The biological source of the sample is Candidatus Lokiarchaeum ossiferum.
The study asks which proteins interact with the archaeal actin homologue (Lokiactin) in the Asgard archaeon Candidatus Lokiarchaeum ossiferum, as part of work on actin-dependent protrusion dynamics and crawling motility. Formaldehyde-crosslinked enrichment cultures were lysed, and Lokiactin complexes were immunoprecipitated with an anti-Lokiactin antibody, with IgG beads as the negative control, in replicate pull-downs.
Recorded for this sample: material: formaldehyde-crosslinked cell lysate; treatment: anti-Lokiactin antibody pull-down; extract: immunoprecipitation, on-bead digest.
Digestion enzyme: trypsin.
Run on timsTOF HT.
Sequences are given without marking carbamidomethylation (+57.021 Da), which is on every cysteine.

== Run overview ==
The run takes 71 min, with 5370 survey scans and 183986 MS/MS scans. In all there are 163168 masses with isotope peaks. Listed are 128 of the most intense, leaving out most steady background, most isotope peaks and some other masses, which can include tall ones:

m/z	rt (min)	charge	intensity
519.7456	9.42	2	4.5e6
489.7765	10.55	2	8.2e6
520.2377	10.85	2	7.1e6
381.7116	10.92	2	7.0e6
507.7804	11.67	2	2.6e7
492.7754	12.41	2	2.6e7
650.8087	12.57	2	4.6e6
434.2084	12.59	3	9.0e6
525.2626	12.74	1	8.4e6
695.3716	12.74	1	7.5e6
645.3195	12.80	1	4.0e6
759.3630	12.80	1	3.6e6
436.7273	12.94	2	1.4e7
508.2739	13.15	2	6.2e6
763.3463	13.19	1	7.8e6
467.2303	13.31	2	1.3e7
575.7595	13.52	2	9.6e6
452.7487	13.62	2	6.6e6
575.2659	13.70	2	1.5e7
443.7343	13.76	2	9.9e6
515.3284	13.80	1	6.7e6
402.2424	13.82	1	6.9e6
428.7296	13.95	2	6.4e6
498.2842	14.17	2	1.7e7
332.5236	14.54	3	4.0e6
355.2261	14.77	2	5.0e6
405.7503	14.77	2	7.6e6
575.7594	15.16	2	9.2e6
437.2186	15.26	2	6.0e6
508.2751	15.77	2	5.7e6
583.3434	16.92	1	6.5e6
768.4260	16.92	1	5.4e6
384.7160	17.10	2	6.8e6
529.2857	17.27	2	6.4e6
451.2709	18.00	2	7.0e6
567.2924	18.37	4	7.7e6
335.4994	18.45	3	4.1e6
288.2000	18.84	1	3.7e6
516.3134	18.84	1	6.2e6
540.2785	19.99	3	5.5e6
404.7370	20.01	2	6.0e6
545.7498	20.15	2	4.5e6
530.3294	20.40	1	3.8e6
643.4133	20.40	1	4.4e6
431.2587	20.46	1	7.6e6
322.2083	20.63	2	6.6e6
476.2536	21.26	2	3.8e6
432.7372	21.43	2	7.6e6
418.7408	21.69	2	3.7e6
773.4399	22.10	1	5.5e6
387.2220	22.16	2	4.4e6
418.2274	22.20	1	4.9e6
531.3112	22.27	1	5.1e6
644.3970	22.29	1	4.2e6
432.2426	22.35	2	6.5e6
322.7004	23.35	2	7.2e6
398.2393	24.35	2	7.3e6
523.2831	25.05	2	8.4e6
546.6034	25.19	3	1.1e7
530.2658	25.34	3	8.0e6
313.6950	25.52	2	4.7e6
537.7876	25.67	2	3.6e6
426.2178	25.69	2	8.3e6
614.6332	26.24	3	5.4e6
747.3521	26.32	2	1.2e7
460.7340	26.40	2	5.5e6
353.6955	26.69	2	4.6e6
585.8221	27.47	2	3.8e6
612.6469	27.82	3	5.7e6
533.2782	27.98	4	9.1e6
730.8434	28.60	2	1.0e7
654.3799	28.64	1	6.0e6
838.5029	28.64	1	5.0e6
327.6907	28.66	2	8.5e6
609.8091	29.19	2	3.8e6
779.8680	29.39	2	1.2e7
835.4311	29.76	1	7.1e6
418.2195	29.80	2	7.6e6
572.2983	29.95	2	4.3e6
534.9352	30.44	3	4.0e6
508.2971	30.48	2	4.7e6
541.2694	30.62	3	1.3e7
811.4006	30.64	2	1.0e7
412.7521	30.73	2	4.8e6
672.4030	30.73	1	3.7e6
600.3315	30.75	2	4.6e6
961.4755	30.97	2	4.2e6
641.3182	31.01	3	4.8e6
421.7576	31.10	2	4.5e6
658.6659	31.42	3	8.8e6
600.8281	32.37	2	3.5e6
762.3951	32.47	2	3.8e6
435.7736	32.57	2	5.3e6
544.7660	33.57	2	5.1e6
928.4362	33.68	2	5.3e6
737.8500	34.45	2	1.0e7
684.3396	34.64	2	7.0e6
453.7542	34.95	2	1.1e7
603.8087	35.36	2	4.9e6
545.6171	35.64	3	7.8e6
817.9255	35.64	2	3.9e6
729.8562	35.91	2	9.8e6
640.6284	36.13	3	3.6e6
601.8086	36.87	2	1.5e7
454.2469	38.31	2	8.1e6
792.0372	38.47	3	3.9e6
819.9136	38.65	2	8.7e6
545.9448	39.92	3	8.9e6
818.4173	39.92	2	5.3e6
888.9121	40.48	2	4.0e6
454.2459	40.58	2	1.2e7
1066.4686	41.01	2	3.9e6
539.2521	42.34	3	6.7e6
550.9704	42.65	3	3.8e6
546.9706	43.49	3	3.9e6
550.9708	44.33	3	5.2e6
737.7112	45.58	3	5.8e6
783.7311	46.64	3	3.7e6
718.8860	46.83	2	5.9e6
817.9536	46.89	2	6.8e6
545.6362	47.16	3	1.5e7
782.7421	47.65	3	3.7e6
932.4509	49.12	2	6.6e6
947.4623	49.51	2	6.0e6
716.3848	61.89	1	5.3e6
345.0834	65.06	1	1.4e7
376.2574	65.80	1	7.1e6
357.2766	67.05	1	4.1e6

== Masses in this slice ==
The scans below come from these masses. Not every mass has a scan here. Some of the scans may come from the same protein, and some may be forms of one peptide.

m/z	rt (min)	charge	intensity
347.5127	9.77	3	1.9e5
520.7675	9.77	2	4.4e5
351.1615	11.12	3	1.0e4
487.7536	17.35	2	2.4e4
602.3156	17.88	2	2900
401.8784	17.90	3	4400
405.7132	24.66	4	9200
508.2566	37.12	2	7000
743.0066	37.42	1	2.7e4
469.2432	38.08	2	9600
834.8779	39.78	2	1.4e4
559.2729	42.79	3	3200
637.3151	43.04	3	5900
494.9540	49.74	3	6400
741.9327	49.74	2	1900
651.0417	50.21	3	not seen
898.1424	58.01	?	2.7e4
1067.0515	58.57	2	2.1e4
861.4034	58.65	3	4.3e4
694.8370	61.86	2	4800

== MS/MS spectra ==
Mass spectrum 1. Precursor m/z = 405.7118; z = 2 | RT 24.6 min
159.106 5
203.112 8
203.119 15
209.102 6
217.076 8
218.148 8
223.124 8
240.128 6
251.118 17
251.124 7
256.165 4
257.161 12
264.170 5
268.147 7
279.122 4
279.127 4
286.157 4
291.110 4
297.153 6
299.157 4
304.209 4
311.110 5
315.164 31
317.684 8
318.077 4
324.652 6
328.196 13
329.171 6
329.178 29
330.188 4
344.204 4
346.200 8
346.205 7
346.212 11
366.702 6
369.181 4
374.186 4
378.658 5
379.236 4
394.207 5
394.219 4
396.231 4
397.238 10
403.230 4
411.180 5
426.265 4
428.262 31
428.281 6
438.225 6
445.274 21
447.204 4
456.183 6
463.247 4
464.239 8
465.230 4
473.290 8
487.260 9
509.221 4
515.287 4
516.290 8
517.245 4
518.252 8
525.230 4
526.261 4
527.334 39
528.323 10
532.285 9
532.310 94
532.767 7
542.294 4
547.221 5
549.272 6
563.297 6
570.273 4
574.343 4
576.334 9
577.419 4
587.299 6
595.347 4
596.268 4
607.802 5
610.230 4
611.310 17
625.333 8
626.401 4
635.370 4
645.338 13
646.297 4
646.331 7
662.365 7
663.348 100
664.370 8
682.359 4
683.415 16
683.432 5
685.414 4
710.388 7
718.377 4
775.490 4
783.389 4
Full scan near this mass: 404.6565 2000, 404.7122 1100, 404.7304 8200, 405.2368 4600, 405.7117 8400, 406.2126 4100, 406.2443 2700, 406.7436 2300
Annotated peaks: y(2)+ +AK (218.15); y(3)+ +Q (346.21); y(4)+ +V (445.27); y(5)+ +S (532.31); y(6)+ +M (663.35); b(2)+ +FM (279.12); y(3)-H2O+ (328.20); y(3)-NH3+ (329.18); y(5)-NH3+ (515.29); y(6)-H2O+ (645.34); y(6)-NH3+ (646.33); b(4)-H2O+ (447.20); b(6)-H2O+ (646.30); a(2)+ (251.12); SVQ-H2O internal (297.15); SVQ internal (315.16)
Proposed sequence: FMSVQAK (0.98)

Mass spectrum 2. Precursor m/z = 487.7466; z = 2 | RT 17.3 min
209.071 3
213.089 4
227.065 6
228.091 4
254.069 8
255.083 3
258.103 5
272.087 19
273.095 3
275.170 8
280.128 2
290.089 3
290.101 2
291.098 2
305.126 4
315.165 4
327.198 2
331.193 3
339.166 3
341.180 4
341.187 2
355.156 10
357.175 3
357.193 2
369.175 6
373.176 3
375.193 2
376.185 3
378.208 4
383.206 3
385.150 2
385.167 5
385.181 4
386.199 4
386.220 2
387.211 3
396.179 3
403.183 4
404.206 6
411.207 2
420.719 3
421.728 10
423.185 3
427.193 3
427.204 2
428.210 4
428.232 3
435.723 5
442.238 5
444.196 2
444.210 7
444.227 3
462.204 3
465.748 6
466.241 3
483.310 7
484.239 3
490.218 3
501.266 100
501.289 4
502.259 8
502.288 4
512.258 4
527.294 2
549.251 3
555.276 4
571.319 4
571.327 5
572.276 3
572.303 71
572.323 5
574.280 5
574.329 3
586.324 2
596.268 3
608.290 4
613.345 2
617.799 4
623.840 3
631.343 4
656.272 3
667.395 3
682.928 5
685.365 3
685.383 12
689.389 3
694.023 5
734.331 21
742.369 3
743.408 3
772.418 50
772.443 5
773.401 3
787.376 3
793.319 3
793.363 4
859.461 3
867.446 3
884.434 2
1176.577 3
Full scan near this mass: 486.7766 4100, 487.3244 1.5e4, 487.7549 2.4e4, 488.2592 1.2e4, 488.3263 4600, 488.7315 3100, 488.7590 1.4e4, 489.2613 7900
Annotated peaks: y(2)+ +QK (275.17); y(4)+ +PE (501.27); y(5)+ +A (572.30); y(6)+ +L (685.38); y(7)+ +S (772.42); y(8)+ +S (859.46); b(3)+ +DSS (290.10); b(4)+ +L (403.18); y(3)-H2O+ (386.20); y(4)-NH3+ (484.24); y(5)-NH3+ (555.28); y(7)-NH3++ (378.21); b(3)-H2O+ (272.09); b(4)-H2O+ (385.17)
Proposed sequence: DSSLAPEQK (0.99)

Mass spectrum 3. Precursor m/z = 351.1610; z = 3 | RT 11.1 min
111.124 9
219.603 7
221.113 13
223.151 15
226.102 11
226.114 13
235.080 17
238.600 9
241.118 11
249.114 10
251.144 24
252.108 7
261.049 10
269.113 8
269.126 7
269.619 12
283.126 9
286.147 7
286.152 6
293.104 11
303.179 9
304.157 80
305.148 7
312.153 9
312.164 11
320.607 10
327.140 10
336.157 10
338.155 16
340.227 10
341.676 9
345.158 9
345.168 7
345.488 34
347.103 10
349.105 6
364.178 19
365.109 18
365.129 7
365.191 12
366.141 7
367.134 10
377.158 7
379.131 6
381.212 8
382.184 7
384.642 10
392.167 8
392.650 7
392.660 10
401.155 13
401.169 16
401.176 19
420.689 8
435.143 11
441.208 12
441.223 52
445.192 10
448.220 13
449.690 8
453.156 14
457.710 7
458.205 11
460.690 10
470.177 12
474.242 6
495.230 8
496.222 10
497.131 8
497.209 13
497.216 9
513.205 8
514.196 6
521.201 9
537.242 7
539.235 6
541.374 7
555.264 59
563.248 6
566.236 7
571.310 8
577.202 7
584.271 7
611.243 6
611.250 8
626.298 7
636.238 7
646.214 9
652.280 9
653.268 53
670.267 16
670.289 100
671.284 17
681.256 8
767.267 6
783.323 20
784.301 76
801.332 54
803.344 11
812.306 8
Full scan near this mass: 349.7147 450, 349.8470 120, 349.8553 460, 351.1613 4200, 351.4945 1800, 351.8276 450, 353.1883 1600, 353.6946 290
Annotated peaks: y(2)+ +ER (304.16); y(3)+ +H (441.22); y(3)++ (221.11); y(4)+ +N (555.26); y(5)+ +D (670.29); y(6)+ +M (801.33); y(6)++ (401.17); y(7)++ +I (457.71); b(3)+ +HIM (382.18); b(4)+ +D (497.22); b(4)++ (249.11); b(5)+ +N (611.25); y(2)-H2O+ (286.15); y(4)-H2O++ (269.13); y(4)-NH3++ (269.62); y(5)-H2O+ (652.28); y(5)-NH3+ (653.27); y(5)-NH3++ (327.14); y(6)-H2O+ (783.32); y(6)-NH3+ (784.30); y(6)-H2O++ (392.17); y(6)-NH3++ (392.66); b(3)-H2O+ (364.18); parent-H2O+++ (345.16); parent-NH3+++ (345.49); NH internal (252.11); DNH internal (367.13)
Proposed sequence: HIMDNHER (0.99)

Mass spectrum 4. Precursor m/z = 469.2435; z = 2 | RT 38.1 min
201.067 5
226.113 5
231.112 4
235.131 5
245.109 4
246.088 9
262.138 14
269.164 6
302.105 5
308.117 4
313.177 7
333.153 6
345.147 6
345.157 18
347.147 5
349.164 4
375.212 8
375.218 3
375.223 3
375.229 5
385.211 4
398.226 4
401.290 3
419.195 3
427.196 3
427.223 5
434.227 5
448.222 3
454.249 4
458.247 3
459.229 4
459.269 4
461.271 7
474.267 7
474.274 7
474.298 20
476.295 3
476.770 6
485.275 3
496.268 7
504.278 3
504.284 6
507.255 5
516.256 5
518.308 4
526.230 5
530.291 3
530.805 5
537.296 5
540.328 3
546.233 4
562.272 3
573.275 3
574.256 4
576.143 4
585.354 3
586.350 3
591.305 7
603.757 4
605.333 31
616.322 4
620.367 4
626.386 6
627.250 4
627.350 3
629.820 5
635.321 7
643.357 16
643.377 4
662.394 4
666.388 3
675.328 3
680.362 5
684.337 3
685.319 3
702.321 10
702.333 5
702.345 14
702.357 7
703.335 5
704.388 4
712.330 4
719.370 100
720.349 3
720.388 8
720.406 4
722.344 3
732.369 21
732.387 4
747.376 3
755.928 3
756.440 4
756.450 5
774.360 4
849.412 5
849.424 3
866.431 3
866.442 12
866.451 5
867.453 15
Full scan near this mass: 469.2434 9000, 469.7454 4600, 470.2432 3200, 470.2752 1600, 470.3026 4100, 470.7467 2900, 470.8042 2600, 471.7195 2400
Annotated peaks: y(2)+ +DK (262.14); y(3)+ +L (375.22); y(4)+ +V (474.30); y(5)+ +M (605.33); y(6)+ +N (719.37); y(7)+ +F (866.44); b(3)+ +AFN (333.15); y(2)-NH3+ (245.11); y(6)-NH3+ (702.35); y(7)-NH3+ (849.41); b(5)-NH3+ (546.23); b(7)-NH3+ (774.36); NMV internal (345.16); MVLD internal (459.23)
Proposed sequence: AFNMVLDK (0.99)

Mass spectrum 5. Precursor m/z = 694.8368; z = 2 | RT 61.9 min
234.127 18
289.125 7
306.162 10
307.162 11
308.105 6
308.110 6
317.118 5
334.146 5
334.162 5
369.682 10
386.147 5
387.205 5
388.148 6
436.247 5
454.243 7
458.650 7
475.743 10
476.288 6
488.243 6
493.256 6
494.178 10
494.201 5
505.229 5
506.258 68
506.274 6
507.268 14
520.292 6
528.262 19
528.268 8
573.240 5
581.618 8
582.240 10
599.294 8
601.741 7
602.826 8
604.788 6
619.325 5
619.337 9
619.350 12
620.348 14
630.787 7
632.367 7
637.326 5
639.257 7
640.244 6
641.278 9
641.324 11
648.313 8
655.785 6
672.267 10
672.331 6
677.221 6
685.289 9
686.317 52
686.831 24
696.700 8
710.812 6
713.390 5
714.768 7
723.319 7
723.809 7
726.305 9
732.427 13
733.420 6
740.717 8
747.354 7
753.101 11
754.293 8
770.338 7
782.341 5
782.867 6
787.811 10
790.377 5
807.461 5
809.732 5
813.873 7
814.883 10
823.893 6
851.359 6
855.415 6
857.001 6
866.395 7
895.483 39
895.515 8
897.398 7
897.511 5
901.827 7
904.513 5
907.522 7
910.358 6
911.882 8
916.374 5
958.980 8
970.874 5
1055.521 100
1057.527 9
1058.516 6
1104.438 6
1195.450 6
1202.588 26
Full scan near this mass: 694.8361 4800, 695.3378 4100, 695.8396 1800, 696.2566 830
Annotated peaks: y(4)+ (506.26); y(5)+ +L (619.35); y(6)+ +I (732.43); y(7)+ +Y (895.48); y(8)+ +C (1055.52); y(8)++ (528.27); y(9)+ +F (1202.59); b(3)+ +WFC (494.18); b(5)+ +YI (770.34); y(4)-H2O+ (488.24); a(2)+ (306.16); parent-NH3++ (686.32)
Proposed sequence: WFCYILPFDK (0.95)

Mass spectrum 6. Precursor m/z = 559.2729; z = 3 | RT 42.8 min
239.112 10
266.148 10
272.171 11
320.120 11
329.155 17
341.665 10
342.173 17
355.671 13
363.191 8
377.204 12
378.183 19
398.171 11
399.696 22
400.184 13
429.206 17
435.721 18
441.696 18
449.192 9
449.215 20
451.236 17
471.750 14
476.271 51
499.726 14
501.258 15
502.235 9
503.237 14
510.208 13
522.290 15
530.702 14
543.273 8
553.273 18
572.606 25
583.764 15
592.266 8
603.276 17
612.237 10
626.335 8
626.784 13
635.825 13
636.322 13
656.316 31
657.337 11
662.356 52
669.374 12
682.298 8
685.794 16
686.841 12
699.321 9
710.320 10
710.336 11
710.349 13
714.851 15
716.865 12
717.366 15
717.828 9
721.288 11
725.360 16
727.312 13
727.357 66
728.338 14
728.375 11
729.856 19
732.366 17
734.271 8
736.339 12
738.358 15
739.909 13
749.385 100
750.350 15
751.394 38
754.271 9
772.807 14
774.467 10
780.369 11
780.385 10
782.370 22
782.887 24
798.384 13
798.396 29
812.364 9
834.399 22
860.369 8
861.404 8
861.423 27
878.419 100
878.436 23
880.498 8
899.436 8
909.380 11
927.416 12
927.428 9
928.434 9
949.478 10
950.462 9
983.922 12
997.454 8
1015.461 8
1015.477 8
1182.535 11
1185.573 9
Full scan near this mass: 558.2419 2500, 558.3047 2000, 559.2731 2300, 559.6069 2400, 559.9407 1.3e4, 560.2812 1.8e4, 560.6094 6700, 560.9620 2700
Annotated peaks: y(3)+ +DTK (363.19); y(4)+ +L (476.27); y(5)+ +W (662.36); y(6)+ +S (749.39); y(7)+ +E (878.42); y(8)+ +A (949.48); b(6)+ (656.32); b(7)+ +A (727.36); b(8)+ +A (798.38); b(8)++ (399.70); b(9)+ +E (927.43); y(6)-NH3+ (732.37); y(7)-NH3+ (861.40); y(9)-NH3++ (502.24); b(7)-NH3+ (710.32); b(7)-NH3++ (355.67); b(8)-H2O+ (780.39); b(10)-NH3+ (997.45); b(11)-H2O+ (1182.54); b(11)-NH3++ (592.27); a(9)+ (899.44); parent-H2O+++ (553.27); b(9)+ isotope (928.43)
Proposed sequence: GFHTVNAAESWLDTK (0.99)

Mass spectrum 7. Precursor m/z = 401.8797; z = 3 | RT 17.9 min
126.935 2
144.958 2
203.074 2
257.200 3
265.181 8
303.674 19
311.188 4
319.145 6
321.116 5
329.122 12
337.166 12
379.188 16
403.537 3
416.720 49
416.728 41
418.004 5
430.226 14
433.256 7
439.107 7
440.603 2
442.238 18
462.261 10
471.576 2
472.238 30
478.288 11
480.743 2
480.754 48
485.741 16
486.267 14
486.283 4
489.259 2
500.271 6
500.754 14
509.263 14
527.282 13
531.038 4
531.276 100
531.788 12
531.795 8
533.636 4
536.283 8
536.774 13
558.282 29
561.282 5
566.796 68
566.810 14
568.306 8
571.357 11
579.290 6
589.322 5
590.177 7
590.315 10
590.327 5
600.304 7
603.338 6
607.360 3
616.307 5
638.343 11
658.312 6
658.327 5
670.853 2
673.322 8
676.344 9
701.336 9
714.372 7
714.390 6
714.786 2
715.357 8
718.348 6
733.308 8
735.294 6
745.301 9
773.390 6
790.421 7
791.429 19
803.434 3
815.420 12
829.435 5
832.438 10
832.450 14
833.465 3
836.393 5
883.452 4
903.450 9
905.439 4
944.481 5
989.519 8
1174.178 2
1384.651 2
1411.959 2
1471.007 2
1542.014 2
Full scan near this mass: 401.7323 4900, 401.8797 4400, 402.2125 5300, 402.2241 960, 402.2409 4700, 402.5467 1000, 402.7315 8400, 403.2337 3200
Annotated peaks: y(3)+ +FRR (478.29); y(4)++ +Q (303.67); y(6)+ +PE (832.44); y(6)++ (416.73); y(7)++ +Q (480.75); y(8)++ +T (531.28); y(9)++ +A (566.80); y(4)-NH3+ (589.32); y(6)-NH3+ (815.42); y(7)-NH3++ (472.24); y(9)-NH3++ (558.28); PEQFR internal (658.33)
Proposed sequence: AATQPEQFRR (0.98)

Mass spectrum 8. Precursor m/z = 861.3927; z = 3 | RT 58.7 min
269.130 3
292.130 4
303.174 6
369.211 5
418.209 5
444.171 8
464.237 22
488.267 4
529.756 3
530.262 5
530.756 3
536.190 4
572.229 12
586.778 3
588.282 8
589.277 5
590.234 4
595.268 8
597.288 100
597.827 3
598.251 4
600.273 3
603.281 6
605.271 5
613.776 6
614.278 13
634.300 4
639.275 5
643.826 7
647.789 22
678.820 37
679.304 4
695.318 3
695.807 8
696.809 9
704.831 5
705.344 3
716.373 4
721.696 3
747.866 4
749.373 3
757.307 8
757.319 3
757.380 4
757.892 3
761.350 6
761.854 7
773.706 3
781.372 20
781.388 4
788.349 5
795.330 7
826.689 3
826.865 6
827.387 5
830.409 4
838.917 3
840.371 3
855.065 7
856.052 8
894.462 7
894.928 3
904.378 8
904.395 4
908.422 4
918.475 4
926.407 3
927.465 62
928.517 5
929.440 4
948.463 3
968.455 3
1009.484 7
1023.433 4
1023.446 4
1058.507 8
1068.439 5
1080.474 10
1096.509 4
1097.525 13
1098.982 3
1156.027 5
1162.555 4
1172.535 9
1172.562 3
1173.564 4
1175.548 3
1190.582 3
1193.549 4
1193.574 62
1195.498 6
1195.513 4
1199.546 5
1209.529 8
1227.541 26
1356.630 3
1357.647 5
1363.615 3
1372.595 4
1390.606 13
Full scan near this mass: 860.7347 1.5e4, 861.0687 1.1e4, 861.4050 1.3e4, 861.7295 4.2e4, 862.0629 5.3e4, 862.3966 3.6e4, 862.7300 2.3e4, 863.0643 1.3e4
Annotated peaks: no ion series assigned
Proposed sequence: not identified

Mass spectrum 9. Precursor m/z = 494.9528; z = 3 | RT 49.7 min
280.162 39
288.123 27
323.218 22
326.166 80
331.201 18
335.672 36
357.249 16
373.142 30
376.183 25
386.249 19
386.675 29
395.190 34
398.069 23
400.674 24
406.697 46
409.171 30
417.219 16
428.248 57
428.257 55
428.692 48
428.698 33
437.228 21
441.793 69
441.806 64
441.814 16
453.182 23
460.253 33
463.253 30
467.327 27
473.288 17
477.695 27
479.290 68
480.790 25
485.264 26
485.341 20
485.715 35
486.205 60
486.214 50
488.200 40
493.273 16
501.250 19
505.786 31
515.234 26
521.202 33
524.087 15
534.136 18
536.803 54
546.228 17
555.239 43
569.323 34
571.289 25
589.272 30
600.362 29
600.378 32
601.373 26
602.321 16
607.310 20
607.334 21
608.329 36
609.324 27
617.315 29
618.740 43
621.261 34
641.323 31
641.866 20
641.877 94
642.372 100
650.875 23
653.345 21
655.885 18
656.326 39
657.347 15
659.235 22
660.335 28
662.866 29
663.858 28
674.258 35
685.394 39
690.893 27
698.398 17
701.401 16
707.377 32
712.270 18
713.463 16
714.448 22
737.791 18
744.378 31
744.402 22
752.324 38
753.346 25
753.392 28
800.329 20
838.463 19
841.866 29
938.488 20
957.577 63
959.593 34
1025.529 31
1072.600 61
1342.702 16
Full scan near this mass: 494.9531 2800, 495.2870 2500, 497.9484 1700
Annotated peaks: y(3)+ +PIK (357.25); y(4)+ +K (485.34); y(5)+ +D (600.38); y(6)+ +I (713.46); y(8)+ +PF (957.58); y(8)++ (479.29); y(9)+ +D (1072.60); y(9)++ (536.80); y(11)++ +PL (641.88); y(11)+++ (428.25); y(12)++ +S (685.39); b(3)-H2O+ (280.16)
Proposed sequence: LSPLDPFIDKPIK (0.99)

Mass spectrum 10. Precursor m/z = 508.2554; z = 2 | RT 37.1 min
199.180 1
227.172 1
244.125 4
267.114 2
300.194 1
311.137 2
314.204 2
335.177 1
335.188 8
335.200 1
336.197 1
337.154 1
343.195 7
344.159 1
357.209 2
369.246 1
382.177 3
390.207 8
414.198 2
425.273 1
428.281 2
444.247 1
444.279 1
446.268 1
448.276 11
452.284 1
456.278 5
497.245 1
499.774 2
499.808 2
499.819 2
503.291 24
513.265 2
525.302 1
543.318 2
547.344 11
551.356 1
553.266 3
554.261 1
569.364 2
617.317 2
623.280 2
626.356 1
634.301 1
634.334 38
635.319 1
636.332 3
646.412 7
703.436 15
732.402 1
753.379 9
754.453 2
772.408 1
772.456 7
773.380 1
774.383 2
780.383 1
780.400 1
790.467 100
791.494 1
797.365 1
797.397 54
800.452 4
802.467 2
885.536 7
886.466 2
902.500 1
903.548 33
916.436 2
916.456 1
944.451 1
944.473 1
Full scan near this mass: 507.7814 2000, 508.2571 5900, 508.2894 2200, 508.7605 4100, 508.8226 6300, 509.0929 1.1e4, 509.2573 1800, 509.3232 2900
Annotated peaks: y(3)+ +QSR (390.21); y(4)+ +I (503.29); y(5)+ +M (634.33); y(6)+ +Y (797.40); y(7)+ +F (944.47); b(3)+ +AFY (382.18); y(5)-NH3+ (617.32); y(6)-NH3+ (780.38)
Proposed sequence: AFYMIQSR (0.98)
Likely co-fragmented peptide: ILSGVVISTK [z=2] - y(4)+ (448.28); y(5)+ (547.34); b(6)+ (569.36); y(6)+ (646.41); y(7)+ (703.44); y(8)+ (790.47); y(9)+ (903.55)

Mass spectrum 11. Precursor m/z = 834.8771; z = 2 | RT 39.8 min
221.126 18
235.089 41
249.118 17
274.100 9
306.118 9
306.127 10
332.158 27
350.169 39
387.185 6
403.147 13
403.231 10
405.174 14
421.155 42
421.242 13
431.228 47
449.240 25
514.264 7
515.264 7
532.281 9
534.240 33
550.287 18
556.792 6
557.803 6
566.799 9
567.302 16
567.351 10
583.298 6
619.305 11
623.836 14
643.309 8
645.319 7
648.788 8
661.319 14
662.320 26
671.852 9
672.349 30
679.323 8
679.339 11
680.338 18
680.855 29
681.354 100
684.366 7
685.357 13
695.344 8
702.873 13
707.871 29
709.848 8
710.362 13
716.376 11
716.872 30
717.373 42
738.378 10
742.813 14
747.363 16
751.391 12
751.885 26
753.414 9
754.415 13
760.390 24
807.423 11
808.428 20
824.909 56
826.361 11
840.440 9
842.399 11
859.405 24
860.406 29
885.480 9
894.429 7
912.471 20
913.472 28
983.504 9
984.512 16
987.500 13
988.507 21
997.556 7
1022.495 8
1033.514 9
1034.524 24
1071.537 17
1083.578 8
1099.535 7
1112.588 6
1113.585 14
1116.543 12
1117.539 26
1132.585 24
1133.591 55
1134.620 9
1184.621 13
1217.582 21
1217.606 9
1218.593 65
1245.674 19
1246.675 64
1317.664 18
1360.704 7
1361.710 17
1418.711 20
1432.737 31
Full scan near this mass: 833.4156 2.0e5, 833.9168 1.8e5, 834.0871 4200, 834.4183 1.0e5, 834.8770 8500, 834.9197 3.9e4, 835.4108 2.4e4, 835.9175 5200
Annotated peaks: y(3)+ +DDR (405.17); y(5)+ +TI (619.31); y(6)+ +Q (747.36); y(7)+ +F (894.43); y(8)+ +Q (1022.50); y(10)++ +NC (648.79); y(12)++ +GM (742.81); parent-NH3++ (826.36)
Proposed sequence: ALGMNCQFQTIDDR (0.75)

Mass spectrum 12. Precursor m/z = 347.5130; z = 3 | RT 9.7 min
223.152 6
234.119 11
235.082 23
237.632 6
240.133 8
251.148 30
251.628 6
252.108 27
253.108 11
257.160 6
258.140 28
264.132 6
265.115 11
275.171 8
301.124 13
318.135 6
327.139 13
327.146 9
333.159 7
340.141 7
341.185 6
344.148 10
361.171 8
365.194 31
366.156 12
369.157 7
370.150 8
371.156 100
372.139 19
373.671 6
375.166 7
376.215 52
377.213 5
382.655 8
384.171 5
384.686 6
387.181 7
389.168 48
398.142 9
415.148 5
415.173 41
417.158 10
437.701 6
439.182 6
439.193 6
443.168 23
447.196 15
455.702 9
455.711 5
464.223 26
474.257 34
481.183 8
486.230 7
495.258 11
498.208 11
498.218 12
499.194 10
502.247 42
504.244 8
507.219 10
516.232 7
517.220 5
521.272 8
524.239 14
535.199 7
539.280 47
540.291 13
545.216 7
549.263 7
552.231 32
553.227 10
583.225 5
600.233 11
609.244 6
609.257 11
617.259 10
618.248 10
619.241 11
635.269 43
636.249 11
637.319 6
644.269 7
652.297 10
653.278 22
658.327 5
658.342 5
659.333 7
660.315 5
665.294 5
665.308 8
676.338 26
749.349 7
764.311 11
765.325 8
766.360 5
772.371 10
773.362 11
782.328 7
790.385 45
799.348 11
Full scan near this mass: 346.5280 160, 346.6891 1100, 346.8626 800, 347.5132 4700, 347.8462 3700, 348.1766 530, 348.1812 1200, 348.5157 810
Annotated peaks: y(2)+ +QK (275.17); y(3)+ +T (376.22); y(4)+ +Y (539.28); y(5)+ +H (676.34); y(6)+ +N (790.39); y(6)+++ (264.13); y(7)++ +H (464.22); b(2)+ +LH (251.15); b(3)+ +N (365.19); b(4)+ +H (502.25); b(4)++ (251.63); b(5)+ +Y (665.31); b(5)++ (333.16); b(6)+ +T (766.36); y(2)-H2O+ (257.16); y(2)-NH3+ (258.14); y(4)-H2O+ (521.27); y(5)-H2O+ (658.33); y(6)-H2O+ (772.37); y(6)-NH3+ (773.36); y(6)-NH3++ (387.18); y(7)-NH3++ (455.71); b(6)-NH3+ (749.35); b(6)-NH3++ (375.17); b(7)-NH3++ (439.19); a(2)+ (223.15); a(4)+ (474.26); a(5)+ (637.32); HNH internal (389.17); NHY internal (415.17); HNHY internal (552.23)
Proposed sequence: LHNHYTQK (0.99)

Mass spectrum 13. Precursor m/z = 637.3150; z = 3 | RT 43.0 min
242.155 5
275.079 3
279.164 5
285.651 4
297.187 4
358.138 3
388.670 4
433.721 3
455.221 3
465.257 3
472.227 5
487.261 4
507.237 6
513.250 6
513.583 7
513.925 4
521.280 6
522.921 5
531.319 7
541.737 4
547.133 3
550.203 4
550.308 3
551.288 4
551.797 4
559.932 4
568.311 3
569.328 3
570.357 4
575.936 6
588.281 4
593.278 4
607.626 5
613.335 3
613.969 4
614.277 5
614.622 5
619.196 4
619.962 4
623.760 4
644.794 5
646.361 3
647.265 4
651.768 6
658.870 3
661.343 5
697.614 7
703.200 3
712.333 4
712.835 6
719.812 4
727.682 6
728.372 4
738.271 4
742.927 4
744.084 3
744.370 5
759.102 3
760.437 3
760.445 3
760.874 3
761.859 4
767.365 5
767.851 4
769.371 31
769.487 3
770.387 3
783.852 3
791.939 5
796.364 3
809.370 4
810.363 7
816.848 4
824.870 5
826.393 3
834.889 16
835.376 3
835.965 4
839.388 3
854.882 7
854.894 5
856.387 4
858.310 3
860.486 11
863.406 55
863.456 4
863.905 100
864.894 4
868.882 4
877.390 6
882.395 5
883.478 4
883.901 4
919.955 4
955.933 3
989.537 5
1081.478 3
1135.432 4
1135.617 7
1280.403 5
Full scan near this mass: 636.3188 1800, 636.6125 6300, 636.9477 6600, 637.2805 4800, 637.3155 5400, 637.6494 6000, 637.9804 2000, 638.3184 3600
Annotated peaks: y(4)+ (531.32); y(5)+ +D (646.36); y(7)+ +TI (860.49); y(9)+ +FQ (1135.62); y(9)++ (568.31); y(12)++ +NCQ (769.37); y(13)++ +M (834.89); y(14)++ +G (863.41); y(15)++ +L (919.96); b(6)+ (647.27); y(12)-NH3++ (760.87); y(13)-NH3++ (826.39); y(14)-NH3++ (854.89); y(14)++ isotope (863.91)
Proposed sequence: ALGMNCQFQTIDDRLK (0.99)

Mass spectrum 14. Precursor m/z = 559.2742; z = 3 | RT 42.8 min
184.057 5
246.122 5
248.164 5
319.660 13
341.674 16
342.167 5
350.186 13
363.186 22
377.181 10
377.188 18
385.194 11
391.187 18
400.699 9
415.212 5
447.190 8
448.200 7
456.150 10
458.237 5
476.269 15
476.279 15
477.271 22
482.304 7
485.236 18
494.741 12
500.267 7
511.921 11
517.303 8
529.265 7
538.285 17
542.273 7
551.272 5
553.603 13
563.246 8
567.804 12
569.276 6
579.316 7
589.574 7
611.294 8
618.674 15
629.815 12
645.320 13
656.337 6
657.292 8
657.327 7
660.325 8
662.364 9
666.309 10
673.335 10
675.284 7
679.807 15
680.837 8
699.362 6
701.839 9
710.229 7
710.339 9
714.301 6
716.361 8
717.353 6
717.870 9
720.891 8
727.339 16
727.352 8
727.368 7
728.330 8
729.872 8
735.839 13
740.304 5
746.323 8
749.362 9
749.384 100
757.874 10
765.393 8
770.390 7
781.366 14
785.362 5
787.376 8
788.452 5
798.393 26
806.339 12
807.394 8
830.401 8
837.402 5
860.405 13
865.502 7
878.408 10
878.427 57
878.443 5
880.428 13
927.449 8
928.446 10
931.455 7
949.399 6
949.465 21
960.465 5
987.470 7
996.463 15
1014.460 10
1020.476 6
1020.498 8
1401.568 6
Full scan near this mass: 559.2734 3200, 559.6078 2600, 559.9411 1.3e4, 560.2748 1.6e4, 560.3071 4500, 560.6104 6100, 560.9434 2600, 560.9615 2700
Same precursor as scan 6 and at about the same time. Shared peaks include that scan's b(8)+, b(9)+, y(3)+, y(4)+, y(5)+, y(6)+, y(7)+ and y(8)+.
Annotated peaks: y(2)+ +TK (248.16); y(3)+ +D (363.19); y(4)+ +L (476.27); y(5)+ +W (662.36); y(6)+ +S (749.38); y(7)+ +E (878.43); y(8)+ +A (949.47); y(9)+ +A (1020.50); b(5)+ (542.27); b(7)+ +NA (727.35); b(8)+ +A (798.39); b(9)+ +E (927.45); b(10)+ +S (1014.46); b(12)++ +WL (657.33); y(5)-NH3+ (645.32); y(7)-H2O+ (860.41); y(8)-H2O+ (931.46); b(6)-H2O++ (319.66); b(7)-NH3+ (710.34); b(8)-NH3+ (781.37); b(8)-NH3++ (391.19); b(10)-H2O+ (996.46); a(7)+ (699.36); parent-NH3+++ (553.60)
Proposed sequence: GFHTVNAAESWLDTK (0.99)

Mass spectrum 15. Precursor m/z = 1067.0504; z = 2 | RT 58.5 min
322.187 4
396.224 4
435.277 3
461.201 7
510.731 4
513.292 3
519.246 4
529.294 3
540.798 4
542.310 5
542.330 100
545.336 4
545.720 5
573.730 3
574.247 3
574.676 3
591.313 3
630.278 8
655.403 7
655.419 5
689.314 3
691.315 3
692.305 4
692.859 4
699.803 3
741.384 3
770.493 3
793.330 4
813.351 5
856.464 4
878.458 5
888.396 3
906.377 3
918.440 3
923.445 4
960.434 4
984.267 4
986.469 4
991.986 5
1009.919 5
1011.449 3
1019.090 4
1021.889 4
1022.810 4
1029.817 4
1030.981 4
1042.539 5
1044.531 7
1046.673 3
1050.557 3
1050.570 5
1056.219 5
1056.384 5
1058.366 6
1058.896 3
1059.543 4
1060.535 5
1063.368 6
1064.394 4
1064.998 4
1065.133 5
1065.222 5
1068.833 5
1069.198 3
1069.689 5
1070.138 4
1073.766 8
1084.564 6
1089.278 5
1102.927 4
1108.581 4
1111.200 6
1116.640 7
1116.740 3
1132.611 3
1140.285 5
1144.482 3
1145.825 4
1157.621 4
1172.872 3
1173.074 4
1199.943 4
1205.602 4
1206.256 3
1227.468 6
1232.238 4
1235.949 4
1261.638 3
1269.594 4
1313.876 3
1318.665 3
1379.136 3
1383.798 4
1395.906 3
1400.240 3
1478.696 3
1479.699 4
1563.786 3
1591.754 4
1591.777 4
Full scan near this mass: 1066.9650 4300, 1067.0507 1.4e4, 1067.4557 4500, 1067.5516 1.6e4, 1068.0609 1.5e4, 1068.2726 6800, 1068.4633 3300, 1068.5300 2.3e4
Annotated peaks: y(5)+ (542.33); y(6)+ +I (655.42); y(10)+ (1116.64); b(4)+ (461.20); b(6)+ +ID (689.31); b(8)+ +QA (888.40); b(13)+ (1478.70); b(14)+ +I (1591.78); PNIA internal (396.22); b(13)+ isotope (1479.70)
Proposed sequence: MISEIDQAENSFLIPNIAK (0.90)

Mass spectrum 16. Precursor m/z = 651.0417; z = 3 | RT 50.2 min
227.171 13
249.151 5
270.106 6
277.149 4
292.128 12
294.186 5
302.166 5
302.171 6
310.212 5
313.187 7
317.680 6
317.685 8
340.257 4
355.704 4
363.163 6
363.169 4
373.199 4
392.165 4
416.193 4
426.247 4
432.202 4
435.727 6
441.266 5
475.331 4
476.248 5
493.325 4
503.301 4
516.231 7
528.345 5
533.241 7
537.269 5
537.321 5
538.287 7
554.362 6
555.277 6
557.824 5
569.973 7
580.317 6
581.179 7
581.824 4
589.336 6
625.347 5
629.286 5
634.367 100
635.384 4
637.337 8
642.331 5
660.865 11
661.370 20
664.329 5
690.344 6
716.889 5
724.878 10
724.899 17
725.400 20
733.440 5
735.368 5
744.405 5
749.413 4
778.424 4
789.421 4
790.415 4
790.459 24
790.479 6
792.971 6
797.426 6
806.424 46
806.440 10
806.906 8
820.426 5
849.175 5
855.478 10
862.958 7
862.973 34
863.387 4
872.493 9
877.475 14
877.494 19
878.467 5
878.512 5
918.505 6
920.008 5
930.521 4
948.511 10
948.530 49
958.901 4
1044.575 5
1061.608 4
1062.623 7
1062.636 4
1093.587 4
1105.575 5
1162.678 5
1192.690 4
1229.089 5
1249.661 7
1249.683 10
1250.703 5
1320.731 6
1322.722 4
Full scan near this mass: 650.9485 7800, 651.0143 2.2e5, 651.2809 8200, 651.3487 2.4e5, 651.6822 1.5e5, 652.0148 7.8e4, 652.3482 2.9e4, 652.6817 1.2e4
Annotated peaks: y(2)+ +FK (294.19); y(4)+ +SR (537.32); y(5)+ +P (634.37); y(5)++ (317.69); y(6)+ +V (733.44); y(7)+ +G (790.46); y(8)+ +S (877.49); y(9)+ +A (948.53); y(10)+ +L (1061.61); y(11)+ +T (1162.68); y(11)++ (581.82); y(12)+ +S (1249.68); y(12)++ (625.35); y(13)+ +A (1320.73); y(13)++ (660.87); y(15)++ +YK (806.44); y(16)++ +I (862.97); b(2)+ +LL (227.17); b(3)+ +I (340.26); y(9)-H2O+ (930.52); y(10)-NH3+ (1044.58); y(15)-H2O++ (797.43); STL internal (302.17)
Proposed sequence: LLIYKASTLASGVPSRFK (0.90)

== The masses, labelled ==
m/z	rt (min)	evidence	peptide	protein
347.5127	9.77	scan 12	LHNHYTQK	-
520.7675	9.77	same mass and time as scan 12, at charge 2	LHNHYTQK	-
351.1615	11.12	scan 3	HIMDNHER	Uncharacterized protein (A0ABY6HZA1)
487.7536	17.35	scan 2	DSSLAPEQK	Uncharacterized protein (A0ABY6HZA1)
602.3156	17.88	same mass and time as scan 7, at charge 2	AATQPEQFRR	Uncharacterized protein (A0ABY6HZA1)
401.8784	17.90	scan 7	AATQPEQFRR	Uncharacterized protein (A0ABY6HZA1)
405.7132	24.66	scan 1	FMSVQAK	Uncharacterized protein (A0ABY6HZA1)
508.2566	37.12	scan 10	AFYMIQSR	Uncharacterized protein (A0ABY6HZA1)
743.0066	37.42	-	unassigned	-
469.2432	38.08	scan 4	AFNMVLDK	Uncharacterized protein (A0ABY6HZA1)
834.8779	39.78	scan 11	ALGMNCQFQTIDDR (uncertain)	Uncharacterized protein (A0ABY6HZA1), if the peptide is right
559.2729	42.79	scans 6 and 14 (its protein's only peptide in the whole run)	GFHTVNAAESWLDTK	Uncharacterized protein (A0ABY6HYM0) (rests on one peptide)
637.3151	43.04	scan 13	ALGMNCQFQTIDDRLK	Uncharacterized protein (A0ABY6HZA1)
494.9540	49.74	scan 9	LSPLDPFIDKPIK	Uncharacterized protein (A0ABY6HZA1)
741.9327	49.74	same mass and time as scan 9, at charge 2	LSPLDPFIDKPIK	Uncharacterized protein (A0ABY6HZA1)
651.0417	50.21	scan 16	LLIYKASTLASGVPSRFK	-
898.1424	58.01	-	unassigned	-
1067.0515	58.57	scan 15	MISEIDQAENSFLIPNIAK	Uncharacterized protein (A0ABY6HZA1)
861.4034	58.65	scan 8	unassigned	-
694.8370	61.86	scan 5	WFCYILPFDK	Uncharacterized protein (A0ABY6HZA1)

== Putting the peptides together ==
- Scans 1, 2, 3, 4, 5, 7, 9, 10, 13 and 15: 10 peptides of Uncharacterized protein (NEF87_003947, A0ABY6HZA1). These scans cover residues 150-162, 216-225, 229-244, 266-292, 297-306, 309-315, 364-372, 417-424 and 459-466 of its 468 residues. Scan 11 may belong here too.